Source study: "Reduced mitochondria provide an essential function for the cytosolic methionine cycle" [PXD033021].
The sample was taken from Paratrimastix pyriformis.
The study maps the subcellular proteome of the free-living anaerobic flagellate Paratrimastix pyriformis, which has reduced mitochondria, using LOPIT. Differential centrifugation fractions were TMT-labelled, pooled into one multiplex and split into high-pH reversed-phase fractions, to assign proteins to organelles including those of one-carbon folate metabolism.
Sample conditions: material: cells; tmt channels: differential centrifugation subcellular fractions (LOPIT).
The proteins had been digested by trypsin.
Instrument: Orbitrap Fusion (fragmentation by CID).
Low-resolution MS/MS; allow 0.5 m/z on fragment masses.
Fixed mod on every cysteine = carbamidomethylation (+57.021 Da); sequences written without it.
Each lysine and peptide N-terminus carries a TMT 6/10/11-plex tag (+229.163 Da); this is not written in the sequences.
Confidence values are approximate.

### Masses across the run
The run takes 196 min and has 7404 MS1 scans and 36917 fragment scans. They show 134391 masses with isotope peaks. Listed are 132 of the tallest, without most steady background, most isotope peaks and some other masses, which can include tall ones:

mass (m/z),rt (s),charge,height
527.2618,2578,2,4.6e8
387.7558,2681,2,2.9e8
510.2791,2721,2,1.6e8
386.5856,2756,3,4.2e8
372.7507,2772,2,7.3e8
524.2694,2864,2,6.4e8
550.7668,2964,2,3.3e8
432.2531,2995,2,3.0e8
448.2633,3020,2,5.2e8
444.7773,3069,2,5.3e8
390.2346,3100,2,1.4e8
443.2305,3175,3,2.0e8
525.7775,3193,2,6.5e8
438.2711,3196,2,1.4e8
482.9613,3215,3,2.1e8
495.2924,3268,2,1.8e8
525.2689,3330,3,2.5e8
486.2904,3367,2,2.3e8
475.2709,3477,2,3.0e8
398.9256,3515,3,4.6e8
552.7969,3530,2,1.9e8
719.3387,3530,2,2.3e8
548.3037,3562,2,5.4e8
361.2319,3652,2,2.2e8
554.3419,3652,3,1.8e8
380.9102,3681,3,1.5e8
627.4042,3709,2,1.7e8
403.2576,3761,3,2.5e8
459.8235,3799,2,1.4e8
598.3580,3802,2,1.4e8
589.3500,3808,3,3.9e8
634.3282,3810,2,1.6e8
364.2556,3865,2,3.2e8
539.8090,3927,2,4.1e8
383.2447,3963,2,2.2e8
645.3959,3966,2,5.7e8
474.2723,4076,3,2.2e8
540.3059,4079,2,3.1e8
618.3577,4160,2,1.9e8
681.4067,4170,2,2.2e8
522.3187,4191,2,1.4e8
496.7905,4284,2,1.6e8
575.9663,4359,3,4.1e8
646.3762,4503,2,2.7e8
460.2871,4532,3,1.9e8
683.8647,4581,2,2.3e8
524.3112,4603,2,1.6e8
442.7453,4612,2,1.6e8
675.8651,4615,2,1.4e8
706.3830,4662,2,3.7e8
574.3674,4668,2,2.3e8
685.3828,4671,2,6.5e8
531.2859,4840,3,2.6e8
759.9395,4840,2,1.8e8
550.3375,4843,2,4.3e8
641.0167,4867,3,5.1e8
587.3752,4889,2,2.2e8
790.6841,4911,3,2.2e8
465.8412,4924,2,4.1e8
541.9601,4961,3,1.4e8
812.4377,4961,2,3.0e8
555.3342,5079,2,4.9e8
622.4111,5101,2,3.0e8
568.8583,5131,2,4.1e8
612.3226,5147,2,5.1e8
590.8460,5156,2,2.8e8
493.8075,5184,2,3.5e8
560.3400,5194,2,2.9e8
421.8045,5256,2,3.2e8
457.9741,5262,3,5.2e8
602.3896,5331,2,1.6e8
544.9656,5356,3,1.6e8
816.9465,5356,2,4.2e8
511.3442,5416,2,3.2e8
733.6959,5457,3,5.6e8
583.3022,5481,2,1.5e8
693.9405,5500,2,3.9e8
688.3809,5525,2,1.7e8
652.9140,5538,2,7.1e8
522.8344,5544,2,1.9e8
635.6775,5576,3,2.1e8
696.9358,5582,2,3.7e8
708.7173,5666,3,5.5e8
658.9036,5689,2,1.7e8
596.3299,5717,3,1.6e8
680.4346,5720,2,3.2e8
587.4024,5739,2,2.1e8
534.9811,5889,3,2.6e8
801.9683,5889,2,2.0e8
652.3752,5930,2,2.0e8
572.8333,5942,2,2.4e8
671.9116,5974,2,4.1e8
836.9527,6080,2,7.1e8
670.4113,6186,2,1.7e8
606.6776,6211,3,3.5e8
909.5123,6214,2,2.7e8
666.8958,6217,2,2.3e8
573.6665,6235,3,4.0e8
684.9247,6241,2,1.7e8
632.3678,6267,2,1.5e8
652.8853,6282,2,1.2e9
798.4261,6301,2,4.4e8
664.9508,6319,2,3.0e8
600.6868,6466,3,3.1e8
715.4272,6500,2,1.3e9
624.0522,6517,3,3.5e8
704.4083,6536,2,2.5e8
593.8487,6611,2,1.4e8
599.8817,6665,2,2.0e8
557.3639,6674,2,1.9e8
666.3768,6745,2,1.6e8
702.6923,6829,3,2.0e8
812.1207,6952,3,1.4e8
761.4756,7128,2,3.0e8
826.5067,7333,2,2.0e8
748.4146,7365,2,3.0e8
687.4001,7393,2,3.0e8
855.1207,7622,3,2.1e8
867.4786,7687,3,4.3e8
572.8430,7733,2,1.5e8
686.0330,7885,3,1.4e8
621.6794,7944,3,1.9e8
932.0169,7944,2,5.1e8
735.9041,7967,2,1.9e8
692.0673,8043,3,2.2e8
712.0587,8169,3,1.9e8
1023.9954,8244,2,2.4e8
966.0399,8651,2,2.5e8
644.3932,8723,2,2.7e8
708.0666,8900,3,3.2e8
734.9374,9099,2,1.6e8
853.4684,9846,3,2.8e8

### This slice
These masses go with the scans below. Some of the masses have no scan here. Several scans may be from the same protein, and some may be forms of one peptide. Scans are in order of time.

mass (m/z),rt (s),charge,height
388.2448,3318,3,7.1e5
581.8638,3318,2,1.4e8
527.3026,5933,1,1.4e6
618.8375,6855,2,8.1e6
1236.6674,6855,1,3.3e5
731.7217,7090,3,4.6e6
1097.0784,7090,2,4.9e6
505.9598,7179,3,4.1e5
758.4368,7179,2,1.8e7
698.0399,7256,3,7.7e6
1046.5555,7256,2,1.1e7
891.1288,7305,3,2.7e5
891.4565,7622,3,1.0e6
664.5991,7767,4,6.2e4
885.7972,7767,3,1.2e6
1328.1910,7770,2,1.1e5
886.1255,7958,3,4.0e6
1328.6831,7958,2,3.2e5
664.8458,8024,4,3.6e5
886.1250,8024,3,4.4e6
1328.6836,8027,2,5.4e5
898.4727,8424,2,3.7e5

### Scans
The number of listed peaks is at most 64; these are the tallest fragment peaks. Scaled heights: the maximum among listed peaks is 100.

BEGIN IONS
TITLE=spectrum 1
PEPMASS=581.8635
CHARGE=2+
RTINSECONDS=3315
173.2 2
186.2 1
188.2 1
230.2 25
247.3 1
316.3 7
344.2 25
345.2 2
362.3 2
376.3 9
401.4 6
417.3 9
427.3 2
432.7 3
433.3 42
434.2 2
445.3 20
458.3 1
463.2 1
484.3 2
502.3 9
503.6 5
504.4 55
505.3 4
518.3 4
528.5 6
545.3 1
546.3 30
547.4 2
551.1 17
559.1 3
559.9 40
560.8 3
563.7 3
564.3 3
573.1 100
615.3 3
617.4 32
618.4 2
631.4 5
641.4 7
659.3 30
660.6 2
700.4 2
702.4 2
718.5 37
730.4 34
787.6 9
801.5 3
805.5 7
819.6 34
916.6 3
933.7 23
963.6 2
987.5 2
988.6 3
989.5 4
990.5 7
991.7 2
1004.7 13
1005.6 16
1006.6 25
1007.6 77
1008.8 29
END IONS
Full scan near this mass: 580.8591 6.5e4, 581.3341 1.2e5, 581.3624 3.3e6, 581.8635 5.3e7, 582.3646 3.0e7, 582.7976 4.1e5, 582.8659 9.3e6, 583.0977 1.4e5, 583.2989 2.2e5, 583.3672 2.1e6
Best candidate: NTTLAGK (confident, 99%)
From: Glutamate dehydrogenase (PAPYR_6291, A0ABQ8UHX7)
Matched peaks: 316.3: a1, 344.2: b1, 376.3: y1, 417.3: a2, 427.3: b2-H2O, 433.3: y2, 434.2: y2 isotope, 445.3: b2, 504.4: y3, 505.3: y3 isotope, 518.3: a3, 546.3: b3, 547.4: b3 isotope, 573.1: precursor-H2O++, 617.4: y4, 618.4: y4 isotope, 631.4: a4, 641.4: b4-H2O, 659.3: b4, 718.5: y5, 730.4: b5, 787.6: b6, 801.5: y6-H2O, 819.6: y6

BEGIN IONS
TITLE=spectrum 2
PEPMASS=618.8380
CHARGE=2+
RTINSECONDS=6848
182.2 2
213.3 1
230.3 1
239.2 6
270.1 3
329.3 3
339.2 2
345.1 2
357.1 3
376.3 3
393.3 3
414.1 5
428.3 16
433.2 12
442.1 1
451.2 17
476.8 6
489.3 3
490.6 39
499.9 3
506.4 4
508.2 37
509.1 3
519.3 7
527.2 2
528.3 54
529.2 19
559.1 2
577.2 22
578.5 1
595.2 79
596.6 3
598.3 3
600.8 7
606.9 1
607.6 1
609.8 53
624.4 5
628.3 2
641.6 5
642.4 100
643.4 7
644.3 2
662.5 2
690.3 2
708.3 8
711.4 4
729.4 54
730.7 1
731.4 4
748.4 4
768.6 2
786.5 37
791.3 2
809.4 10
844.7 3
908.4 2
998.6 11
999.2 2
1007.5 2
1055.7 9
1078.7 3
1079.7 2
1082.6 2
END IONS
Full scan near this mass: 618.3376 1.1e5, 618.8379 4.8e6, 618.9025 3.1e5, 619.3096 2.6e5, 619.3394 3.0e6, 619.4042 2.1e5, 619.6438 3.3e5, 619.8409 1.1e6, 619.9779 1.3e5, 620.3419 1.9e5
Best candidate: VVTISGPDGY (confident, 99%)
From: Glutamate dehydrogenase (PAPYR_6291, A0ABQ8UHX7)
Matched peaks: 239.2: y2, 329.3: b1, 428.3: b2, 433.2: y4-H2O, 451.2: y4, 508.2: y5, 509.1: y5 isotope, 577.2: y6-H2O, 595.2: y6, 609.8: precursor-H2O++, 624.4: b4-H2O, 642.4: b4, 643.4: b4 isotope, 708.3: y7, 711.4: b5-H2O, 729.4: b5, 786.5: b6, 809.4: y8, 908.4: y9, 998.6: b8, 1055.7: b9

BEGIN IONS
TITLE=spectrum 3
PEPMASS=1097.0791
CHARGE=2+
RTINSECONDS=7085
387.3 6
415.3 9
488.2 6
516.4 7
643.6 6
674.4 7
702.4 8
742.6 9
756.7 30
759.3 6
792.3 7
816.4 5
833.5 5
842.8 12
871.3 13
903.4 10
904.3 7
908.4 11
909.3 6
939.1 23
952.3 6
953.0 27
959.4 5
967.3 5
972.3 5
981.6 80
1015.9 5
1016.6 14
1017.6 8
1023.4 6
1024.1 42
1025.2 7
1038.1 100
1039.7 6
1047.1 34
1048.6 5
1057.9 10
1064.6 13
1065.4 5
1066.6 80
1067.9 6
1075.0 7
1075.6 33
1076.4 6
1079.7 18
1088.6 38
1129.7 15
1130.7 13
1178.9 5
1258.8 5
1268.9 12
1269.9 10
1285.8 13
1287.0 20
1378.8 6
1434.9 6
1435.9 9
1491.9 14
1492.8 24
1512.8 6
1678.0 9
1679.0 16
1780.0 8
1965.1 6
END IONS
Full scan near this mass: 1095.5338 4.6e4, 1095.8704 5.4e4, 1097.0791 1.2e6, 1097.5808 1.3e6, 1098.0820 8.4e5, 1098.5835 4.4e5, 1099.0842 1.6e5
Best candidate: GQTWGGSLIRPEATGYGLT (confident, 99%)
From: Glutamate dehydrogenase (PAPYR_6291, A0ABQ8UHX7)
Matched peaks: 387.3: a2, 415.3: b2, 488.2: a3, 516.4: b3, 674.4: a4, 702.4: b4, 756.7: b12++, 816.4: b6, 842.8: b14++, 871.3: b15++, 903.4: b7, 904.3: b7 isotope, 908.4: y9, 909.3: y9 isotope, 1016.6: b8, 1017.6: b8 isotope, 1064.6: y10, 1065.4: y10 isotope, 1129.7: b9, 1130.7: b9 isotope, 1268.9: b10-NH3, 1269.9: b10-NH3 isotope, 1285.8: b10, 1434.9: y14, 1491.9: y15, 1678.0: y16

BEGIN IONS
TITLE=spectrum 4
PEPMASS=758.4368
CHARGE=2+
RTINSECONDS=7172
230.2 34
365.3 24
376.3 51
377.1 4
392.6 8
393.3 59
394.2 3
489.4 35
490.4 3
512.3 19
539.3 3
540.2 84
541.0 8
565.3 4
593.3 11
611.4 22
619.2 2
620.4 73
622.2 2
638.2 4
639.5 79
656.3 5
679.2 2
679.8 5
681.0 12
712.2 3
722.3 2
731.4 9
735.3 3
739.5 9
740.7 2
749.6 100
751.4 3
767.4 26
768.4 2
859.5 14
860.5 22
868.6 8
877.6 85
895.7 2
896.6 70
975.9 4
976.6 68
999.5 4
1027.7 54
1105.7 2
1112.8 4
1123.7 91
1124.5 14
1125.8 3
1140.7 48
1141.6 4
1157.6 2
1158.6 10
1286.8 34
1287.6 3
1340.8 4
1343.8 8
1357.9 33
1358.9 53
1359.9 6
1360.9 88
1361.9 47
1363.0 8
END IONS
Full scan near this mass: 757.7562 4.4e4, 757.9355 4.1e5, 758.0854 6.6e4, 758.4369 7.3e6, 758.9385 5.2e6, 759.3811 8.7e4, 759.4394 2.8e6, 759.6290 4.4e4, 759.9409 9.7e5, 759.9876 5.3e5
Best candidate: YFVQEMLK (confident, 99%)
From: Glutamate dehydrogenase (PAPYR_6291, A0ABQ8UHX7)
Matched peaks: 365.3: a1, 376.3: y1, 377.1: y1 isotope, 393.3: b1, 394.2: b1 isotope, 489.4: y2, 490.4: y2 isotope, 512.3: a2, 540.2: b2, 541.0: b2 isotope, 611.4: a3, 620.4: y3, 639.5: b3, 739.5: a4, 767.4: b4, 768.4: b4 isotope, 859.5: y5-H2O, 860.5: y5-NH3, 868.6: a5, 877.6: y5, 896.6: b5, 976.6: y6, 999.5: a6, 1027.7: b6, 1105.7: y7-H2O, 1112.8: a7, 1123.7: y7, 1140.7: b7, 1141.6: b7 isotope

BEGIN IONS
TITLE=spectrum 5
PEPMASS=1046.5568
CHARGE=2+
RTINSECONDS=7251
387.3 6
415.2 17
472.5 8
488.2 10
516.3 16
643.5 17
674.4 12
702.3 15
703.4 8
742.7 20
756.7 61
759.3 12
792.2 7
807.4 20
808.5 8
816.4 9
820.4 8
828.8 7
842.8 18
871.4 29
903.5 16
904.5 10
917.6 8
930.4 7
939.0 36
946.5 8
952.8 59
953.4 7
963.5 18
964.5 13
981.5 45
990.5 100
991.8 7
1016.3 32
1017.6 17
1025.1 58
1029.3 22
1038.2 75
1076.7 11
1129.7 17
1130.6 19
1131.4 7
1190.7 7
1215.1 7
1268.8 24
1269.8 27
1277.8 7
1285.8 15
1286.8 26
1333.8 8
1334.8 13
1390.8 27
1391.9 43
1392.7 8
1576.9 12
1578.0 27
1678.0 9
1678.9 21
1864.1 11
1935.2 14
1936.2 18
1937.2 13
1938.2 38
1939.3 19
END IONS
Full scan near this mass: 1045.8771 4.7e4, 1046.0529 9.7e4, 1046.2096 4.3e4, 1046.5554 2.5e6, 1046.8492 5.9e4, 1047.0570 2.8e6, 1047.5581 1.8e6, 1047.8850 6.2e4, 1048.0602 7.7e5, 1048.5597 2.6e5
Compared with scan 3, this peptide measures about 101.04 Da lighter. The peaks in common include that scan's b3, b4, b6, b7, b8, b9, b10 and b12++. Moved by the same mass, divided by the ion's charge: scan 3's b14++ to 792.2 (b13++ here), y9 to 807.4 (y8 here), y10 to 963.5 (y9 here), y14 to 1333.8 (y13 here), y15 to 1390.8 (y14 here).
Best candidate: GQTWGGSLIRPEATGYGL (confident, 99%)
From: Glutamate dehydrogenase (PAPYR_6291, A0ABQ8UHX7)
Matched peaks: 387.3: a2, 415.2: b2, 488.2: a3, 516.3: b3, 643.5: b10++, 674.4: a4, 702.3: b4, 703.4: b4 isotope, 756.7: b12++, 759.3: b5, 792.2: b13++, 807.4: y8, 808.5: y8 isotope, 816.4: b6, 903.5: b7, 904.5: b7 isotope, 946.5: y9-NH3, 952.8: b16++, 963.5: y9, 964.5: y9 isotope, 1016.3: b8, 1076.7: y10, 1129.7: b9, 1268.8: b10-NH3, 1285.8: b10, 1333.8: y13, 1390.8: y14, 1576.9: y15, 1678.0: y16

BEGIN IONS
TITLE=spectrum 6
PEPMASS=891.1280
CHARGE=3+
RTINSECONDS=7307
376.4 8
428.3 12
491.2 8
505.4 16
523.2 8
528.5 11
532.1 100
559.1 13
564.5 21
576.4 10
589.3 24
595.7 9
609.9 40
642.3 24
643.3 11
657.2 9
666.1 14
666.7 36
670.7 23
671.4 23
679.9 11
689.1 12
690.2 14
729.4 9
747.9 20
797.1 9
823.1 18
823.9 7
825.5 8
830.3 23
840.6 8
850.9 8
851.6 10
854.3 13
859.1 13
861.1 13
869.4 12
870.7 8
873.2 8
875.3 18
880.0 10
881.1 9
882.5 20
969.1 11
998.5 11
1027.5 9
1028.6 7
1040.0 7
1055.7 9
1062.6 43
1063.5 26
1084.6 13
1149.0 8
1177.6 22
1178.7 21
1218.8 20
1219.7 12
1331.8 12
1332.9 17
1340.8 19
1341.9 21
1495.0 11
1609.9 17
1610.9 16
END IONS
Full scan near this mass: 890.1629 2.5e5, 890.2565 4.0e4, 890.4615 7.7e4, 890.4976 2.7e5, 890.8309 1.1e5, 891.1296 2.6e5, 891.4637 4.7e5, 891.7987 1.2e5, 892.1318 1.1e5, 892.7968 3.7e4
Against scan 2, the neutral mass is about 1434.70 Da heavier. Shared peaks include scan 2's b2, b4, b5, b8 and b9.
Best candidate: VVTISGPDGYIYDPAGM[Oxidation]NAEK (confident, 99%)
From: Glutamate dehydrogenase (PAPYR_6291, A0ABQ8UHX7)
Matched peaks: 376.4: y1, 428.3: b2, 505.4: y2, 532.1: y8++, 576.4: y3, 589.3: y9++, 609.9: b10++, 642.3: b4, 643.3: b4 isotope, 666.7: b11++, 690.2: y4, 729.4: b5, 747.9: b12++, 854.3: b14++, 998.5: b8, 1055.7: b9, 1062.6: y8, 1063.5: y8 isotope, 1149.0: b20++, 1177.6: y9, 1178.7: y9 isotope, 1218.8: b10, 1219.7: b10 isotope, 1331.8: b11, 1340.8: y10, 1495.0: b12, 1609.9: b13, 1610.9: b13 isotope

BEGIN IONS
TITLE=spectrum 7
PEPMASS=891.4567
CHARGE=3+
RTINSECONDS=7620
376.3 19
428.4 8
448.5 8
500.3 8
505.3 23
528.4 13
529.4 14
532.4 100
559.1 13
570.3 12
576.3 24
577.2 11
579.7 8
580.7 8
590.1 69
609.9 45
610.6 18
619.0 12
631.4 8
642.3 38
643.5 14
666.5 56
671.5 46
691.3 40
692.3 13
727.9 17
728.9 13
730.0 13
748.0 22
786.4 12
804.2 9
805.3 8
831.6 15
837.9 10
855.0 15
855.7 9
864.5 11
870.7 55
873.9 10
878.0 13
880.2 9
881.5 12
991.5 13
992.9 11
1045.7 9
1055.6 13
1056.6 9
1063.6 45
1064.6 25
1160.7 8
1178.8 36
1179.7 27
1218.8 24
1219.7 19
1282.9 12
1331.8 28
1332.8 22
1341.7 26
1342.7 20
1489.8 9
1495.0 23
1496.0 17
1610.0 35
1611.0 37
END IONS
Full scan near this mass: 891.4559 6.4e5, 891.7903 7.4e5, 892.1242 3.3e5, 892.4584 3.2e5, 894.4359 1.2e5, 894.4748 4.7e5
Against scan 6, the neutral mass is about 0.99 Da heavier. Shared peaks include that scan's b11++, b12, b12++, b13, y1, y2, y3 and y8++.
Best candidate: VVTISGPDGYIYDPAGM[Oxidation]N[Deamidated]AEK (confident, 98%)
From: Glutamate dehydrogenase (PAPYR_6291, A0ABQ8UHX7)
Matched peaks: 376.3: y1, 428.4: b2, 448.5: y6++, 505.3: y2, 529.4: b3, 532.4: y8++, 576.3: y3, 577.2: y3 isotope, 590.1: y9++, 609.9: b10++, 642.3: b4, 643.5: b4 isotope, 666.5: b11++, 671.5: y10++, 691.3: y4, 692.3: y4 isotope, 727.9: y11++, 748.0: b12++, 786.4: b6, 837.9: y13++, 855.7: a7, 991.5: b17++, 1055.6: b9, 1056.6: b9 isotope, 1063.6: y8, 1064.6: y8 isotope, 1160.7: y9-H2O, 1178.8: y9, 1179.7: y9 isotope, 1218.8: b10, 1219.7: b10 isotope, 1331.8: b11, 1332.8: b11 isotope, 1341.7: y10, 1342.7: y10 isotope, 1495.0: b12, 1496.0: b12 isotope, 1610.0: b13, 1611.0: b13 isotope

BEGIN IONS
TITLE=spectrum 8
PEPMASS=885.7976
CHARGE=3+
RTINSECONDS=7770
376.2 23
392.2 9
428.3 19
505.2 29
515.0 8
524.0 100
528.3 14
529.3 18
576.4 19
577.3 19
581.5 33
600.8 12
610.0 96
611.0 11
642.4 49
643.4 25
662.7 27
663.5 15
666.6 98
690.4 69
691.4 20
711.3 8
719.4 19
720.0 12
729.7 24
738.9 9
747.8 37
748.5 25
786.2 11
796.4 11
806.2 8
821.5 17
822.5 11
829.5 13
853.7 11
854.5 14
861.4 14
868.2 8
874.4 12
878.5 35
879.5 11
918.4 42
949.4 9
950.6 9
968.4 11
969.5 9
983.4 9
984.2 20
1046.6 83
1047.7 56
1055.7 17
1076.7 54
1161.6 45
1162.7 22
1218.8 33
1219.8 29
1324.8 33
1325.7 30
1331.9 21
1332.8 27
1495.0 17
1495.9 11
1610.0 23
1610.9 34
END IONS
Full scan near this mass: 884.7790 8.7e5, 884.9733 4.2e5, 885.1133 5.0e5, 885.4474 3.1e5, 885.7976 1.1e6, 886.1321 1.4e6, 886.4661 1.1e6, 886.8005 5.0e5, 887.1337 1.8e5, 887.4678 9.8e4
Against scan 6, this peptide measures about 15.99 Da lighter. Shared peaks include scan 6's b11++, b12, b12++, b13, y1, y2, y3 and y4. Moved by the same mass, divided by the ion's charge: that scan's y8 to 1046.6, y8++ to 524.0, y9 to 1161.6, y9++ to 581.5, y10 to 1324.8.
Best candidate: VVTISGPDGYIYDPAGMNAEK (confident, 99%)
From: Glutamate dehydrogenase (PAPYR_6291, A0ABQ8UHX7)
Matched peaks: 376.2: y1, 428.3: b2, 505.2: y2, 524.0: y8++, 529.3: b3, 576.4: y3, 581.5: y9++, 610.0: b10++, 642.4: b4, 643.4: b4 isotope, 662.7: y10++, 666.6: b11++, 690.4: y4, 691.4: y4 isotope, 719.4: y11++, 729.7: b5, 738.9: b12-H2O++, 747.8: b12++, 796.4: b13-H2O++, 821.5: y5, 822.5: y5 isotope, 829.5: y13++, 861.4: y6-NH3, 878.5: y6, 879.5: y6 isotope, 918.4: b16++, 949.4: y7, 1046.6: y8, 1047.7: y8 isotope, 1055.7: b9, 1161.6: y9, 1162.7: y9 isotope, 1218.8: b10, 1219.8: b10 isotope, 1324.8: y10, 1325.7: y10 isotope, 1331.9: b11, 1495.0: b12, 1495.9: b12 isotope, 1610.0: b13

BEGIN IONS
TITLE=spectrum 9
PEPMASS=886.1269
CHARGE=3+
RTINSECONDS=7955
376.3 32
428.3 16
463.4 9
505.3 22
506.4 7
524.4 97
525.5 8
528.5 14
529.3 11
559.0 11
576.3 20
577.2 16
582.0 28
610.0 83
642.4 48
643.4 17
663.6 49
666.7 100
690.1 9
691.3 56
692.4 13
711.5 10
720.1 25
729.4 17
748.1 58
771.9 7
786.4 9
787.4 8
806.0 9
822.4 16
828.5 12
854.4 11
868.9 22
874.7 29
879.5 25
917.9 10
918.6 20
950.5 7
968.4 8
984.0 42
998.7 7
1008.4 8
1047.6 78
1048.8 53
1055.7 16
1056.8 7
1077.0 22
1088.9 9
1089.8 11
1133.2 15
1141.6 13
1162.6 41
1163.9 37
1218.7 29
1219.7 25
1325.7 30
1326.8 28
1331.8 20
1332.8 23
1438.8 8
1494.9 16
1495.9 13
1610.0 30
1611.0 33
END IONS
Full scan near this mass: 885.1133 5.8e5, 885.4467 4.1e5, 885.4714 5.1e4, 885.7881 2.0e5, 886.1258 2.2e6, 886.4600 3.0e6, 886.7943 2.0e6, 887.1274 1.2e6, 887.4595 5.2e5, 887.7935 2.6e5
Relative to scan 8, the neutral mass is about 0.99 Da heavier. The peaks in common include that scan's b12++, b13, b16++, y1, y2, y3, y8++ and y9++.
Best candidate: VVTISGPDGYIYDPAGMN[Deamidated]AEK (probable, 95%)
From: Glutamate dehydrogenase (PAPYR_6291, A0ABQ8UHX7)
Matched peaks: 376.3: y1, 428.3: b2, 505.3: y2, 506.4: y2 isotope, 524.4: y8++, 528.5: b9++, 576.3: y3, 582.0: y9++, 610.0: b10++, 642.4: b4, 643.4: b4 isotope, 663.6: y10++, 666.7: b11++, 691.3: y4, 692.4: y4 isotope, 711.5: b5-H2O or y11-NH3++, 720.1: y11++, 729.4: b5, 748.1: b12++, 786.4: b6, 822.4: y5, 854.4: b14++, 879.5: y6, 917.9: b16++, 950.5: y7, 984.0: b17++, 998.7: b8, 1008.4: y17++, 1047.6: y8, 1048.8: y8 isotope, 1055.7: b9, 1056.8: b9 isotope, 1162.6: y9, 1218.7: b10, 1219.7: b10 isotope, 1325.7: y10, 1326.8: y10 isotope, 1331.8: b11, 1438.8: y11, 1494.9: b12, 1495.9: b12 isotope, 1610.0: b13, 1611.0: b13 isotope

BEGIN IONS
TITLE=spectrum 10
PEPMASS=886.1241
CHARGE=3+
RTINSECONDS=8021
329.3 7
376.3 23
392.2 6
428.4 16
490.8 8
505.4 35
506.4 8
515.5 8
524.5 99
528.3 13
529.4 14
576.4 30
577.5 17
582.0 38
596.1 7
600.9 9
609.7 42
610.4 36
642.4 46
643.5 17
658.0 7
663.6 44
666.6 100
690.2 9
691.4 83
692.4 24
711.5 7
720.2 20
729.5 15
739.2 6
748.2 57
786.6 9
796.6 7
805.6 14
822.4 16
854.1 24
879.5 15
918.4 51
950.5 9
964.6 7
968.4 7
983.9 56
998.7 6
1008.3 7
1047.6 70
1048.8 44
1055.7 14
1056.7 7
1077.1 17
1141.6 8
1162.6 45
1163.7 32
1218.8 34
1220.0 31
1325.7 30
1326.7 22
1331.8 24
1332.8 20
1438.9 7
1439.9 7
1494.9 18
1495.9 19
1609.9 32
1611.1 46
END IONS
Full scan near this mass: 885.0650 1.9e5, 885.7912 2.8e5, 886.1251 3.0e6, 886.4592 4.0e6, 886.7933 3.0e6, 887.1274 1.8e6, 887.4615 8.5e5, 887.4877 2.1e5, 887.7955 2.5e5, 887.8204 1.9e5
The same precursor as scan 9. Shared peaks include that scan's y8++, y9, y9++, y10, y10++, y11, y11++ and y17++.
Best candidate: VVTISGPDGYIYDPAGMN[Deamidated]AEK (probable, 95%)
From: Glutamate dehydrogenase (PAPYR_6291, A0ABQ8UHX7)
Matched peaks: 329.3: b1, 376.3: y1, 428.4: b2, 505.4: y2, 506.4: y2 isotope, 524.5: y8++, 528.3: b9++, 529.4: b3, 576.4: y3, 582.0: y9++, 600.9: b10-H2O++, 609.7: b10++, 642.4: b4, 643.5: b4 isotope, 663.6: y10++, 666.6: b11++, 691.4: y4, 692.4: y4 isotope, 720.2: y11++, 729.5: b5, 739.2: b12-H2O++, 748.2: b12++, 786.6: b6, 796.6: b13-H2O++, 805.6: b13++, 822.4: y5, 854.1: b14++, 879.5: y6, 918.4: b16++, 950.5: y7, 964.6: y16++, 983.9: b17++, 998.7: b8, 1008.3: y17++, 1047.6: y8, 1048.8: y8 isotope, 1055.7: b9 or y18-H2O++, 1162.6: y9, 1163.7: y9 isotope, 1218.8: b10, 1220.0: b10 isotope, 1325.7: y10, 1326.7: y10 isotope, 1331.8: b11, 1332.8: b11 isotope, 1438.9: y11, 1439.9: y11 isotope, 1494.9: b12, 1495.9: b12 isotope, 1609.9: b13

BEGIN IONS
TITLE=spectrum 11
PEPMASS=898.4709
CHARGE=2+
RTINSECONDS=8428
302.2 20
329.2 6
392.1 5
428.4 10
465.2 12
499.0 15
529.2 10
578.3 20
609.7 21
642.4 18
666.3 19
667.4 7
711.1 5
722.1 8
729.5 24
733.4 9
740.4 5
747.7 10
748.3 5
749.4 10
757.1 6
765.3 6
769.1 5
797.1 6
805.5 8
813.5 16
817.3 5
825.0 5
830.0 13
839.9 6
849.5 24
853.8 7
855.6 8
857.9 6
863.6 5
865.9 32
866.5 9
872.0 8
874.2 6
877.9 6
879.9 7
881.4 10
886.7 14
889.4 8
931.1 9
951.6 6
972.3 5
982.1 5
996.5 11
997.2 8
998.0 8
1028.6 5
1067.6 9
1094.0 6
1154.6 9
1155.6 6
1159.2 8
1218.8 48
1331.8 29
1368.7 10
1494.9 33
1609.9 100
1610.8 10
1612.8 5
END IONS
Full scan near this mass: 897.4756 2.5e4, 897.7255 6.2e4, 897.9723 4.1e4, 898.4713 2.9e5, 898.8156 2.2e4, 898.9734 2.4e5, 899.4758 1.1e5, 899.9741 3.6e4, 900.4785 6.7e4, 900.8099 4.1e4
Relative to scan 2, this peptide measures about 559.27 Da heavier. Shared peaks include that scan's b1, b2, b4 and b5. Shifted by that mass: scan 2's y5 to 1067.6 (y10 here), y6 to 1154.6 (y11 here), y8 to 1368.7 (y13 here).
Best candidate: VVTISGPDGYIYDPA (confident, 99%)
From: Glutamate dehydrogenase (PAPYR_6291, A0ABQ8UHX7)
Matched peaks: 302.2: y3, 329.2: b1, 428.4: b2, 465.2: y4, 529.2: b3, 578.3: y5, 642.4: b4, 729.5: b5, 855.6: a7, 889.4: precursor-H2O++, 1067.6: y10, 1154.6: y11, 1155.6: y11 isotope, 1218.8: b10, 1331.8: b11, 1368.7: y13, 1494.9: b12, 1609.9: b13, 1610.8: b13 isotope

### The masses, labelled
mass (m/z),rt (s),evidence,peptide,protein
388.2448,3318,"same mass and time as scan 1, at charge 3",NTTLAGK,Glutamate dehydrogenase (A0ABQ8UHX7)
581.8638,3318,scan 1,NTTLAGK,Glutamate dehydrogenase (A0ABQ8UHX7)
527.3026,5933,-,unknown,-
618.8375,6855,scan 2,VVTISGPDGY,Glutamate dehydrogenase (A0ABQ8UHX7)
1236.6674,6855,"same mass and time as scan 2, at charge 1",VVTISGPDGY,Glutamate dehydrogenase (A0ABQ8UHX7)
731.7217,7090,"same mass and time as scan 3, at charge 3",GQTWGGSLIRPEATGYGLT,Glutamate dehydrogenase (A0ABQ8UHX7)
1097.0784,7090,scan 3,GQTWGGSLIRPEATGYGLT,Glutamate dehydrogenase (A0ABQ8UHX7)
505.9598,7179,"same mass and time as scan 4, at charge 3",YFVQEMLK,Glutamate dehydrogenase (A0ABQ8UHX7)
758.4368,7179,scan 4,YFVQEMLK,Glutamate dehydrogenase (A0ABQ8UHX7)
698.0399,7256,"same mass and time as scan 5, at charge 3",GQTWGGSLIRPEATGYGL,Glutamate dehydrogenase (A0ABQ8UHX7)
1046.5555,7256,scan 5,GQTWGGSLIRPEATGYGL,Glutamate dehydrogenase (A0ABQ8UHX7)
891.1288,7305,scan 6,VVTISGPDGYIYDPAGM[Oxidation]NAEK,Glutamate dehydrogenase (A0ABQ8UHX7)
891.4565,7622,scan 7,VVTISGPDGYIYDPAGM[Oxidation]N[Deamidated]AEK,Glutamate dehydrogenase (A0ABQ8UHX7)
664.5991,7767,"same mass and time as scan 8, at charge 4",VVTISGPDGYIYDPAGMNAEK,Glutamate dehydrogenase (A0ABQ8UHX7)
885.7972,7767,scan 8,VVTISGPDGYIYDPAGMNAEK,Glutamate dehydrogenase (A0ABQ8UHX7)
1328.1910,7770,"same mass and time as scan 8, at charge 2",VVTISGPDGYIYDPAGMNAEK,Glutamate dehydrogenase (A0ABQ8UHX7)
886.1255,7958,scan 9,VVTISGPDGYIYDPAGMN[Deamidated]AEK,Glutamate dehydrogenase (A0ABQ8UHX7)
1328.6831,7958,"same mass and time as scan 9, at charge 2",VVTISGPDGYIYDPAGMN[Deamidated]AEK,Glutamate dehydrogenase (A0ABQ8UHX7)
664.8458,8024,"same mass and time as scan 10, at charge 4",VVTISGPDGYIYDPAGMN[Deamidated]AEK,Glutamate dehydrogenase (A0ABQ8UHX7)
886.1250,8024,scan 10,VVTISGPDGYIYDPAGMN[Deamidated]AEK,Glutamate dehydrogenase (A0ABQ8UHX7)
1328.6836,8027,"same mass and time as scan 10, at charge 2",VVTISGPDGYIYDPAGMN[Deamidated]AEK,Glutamate dehydrogenase (A0ABQ8UHX7)
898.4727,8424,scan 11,VVTISGPDGYIYDPA,Glutamate dehydrogenase (A0ABQ8UHX7)

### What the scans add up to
- Scans 1, 2, 3, 4, 5, 6, 7, 8, 9, 10 and 11: 7 peptides of Glutamate dehydrogenase (PAPYR_6291, A0ABQ8UHX7). These scans cover residues 196-222, 225-231 and 256-276 of its 447 residues.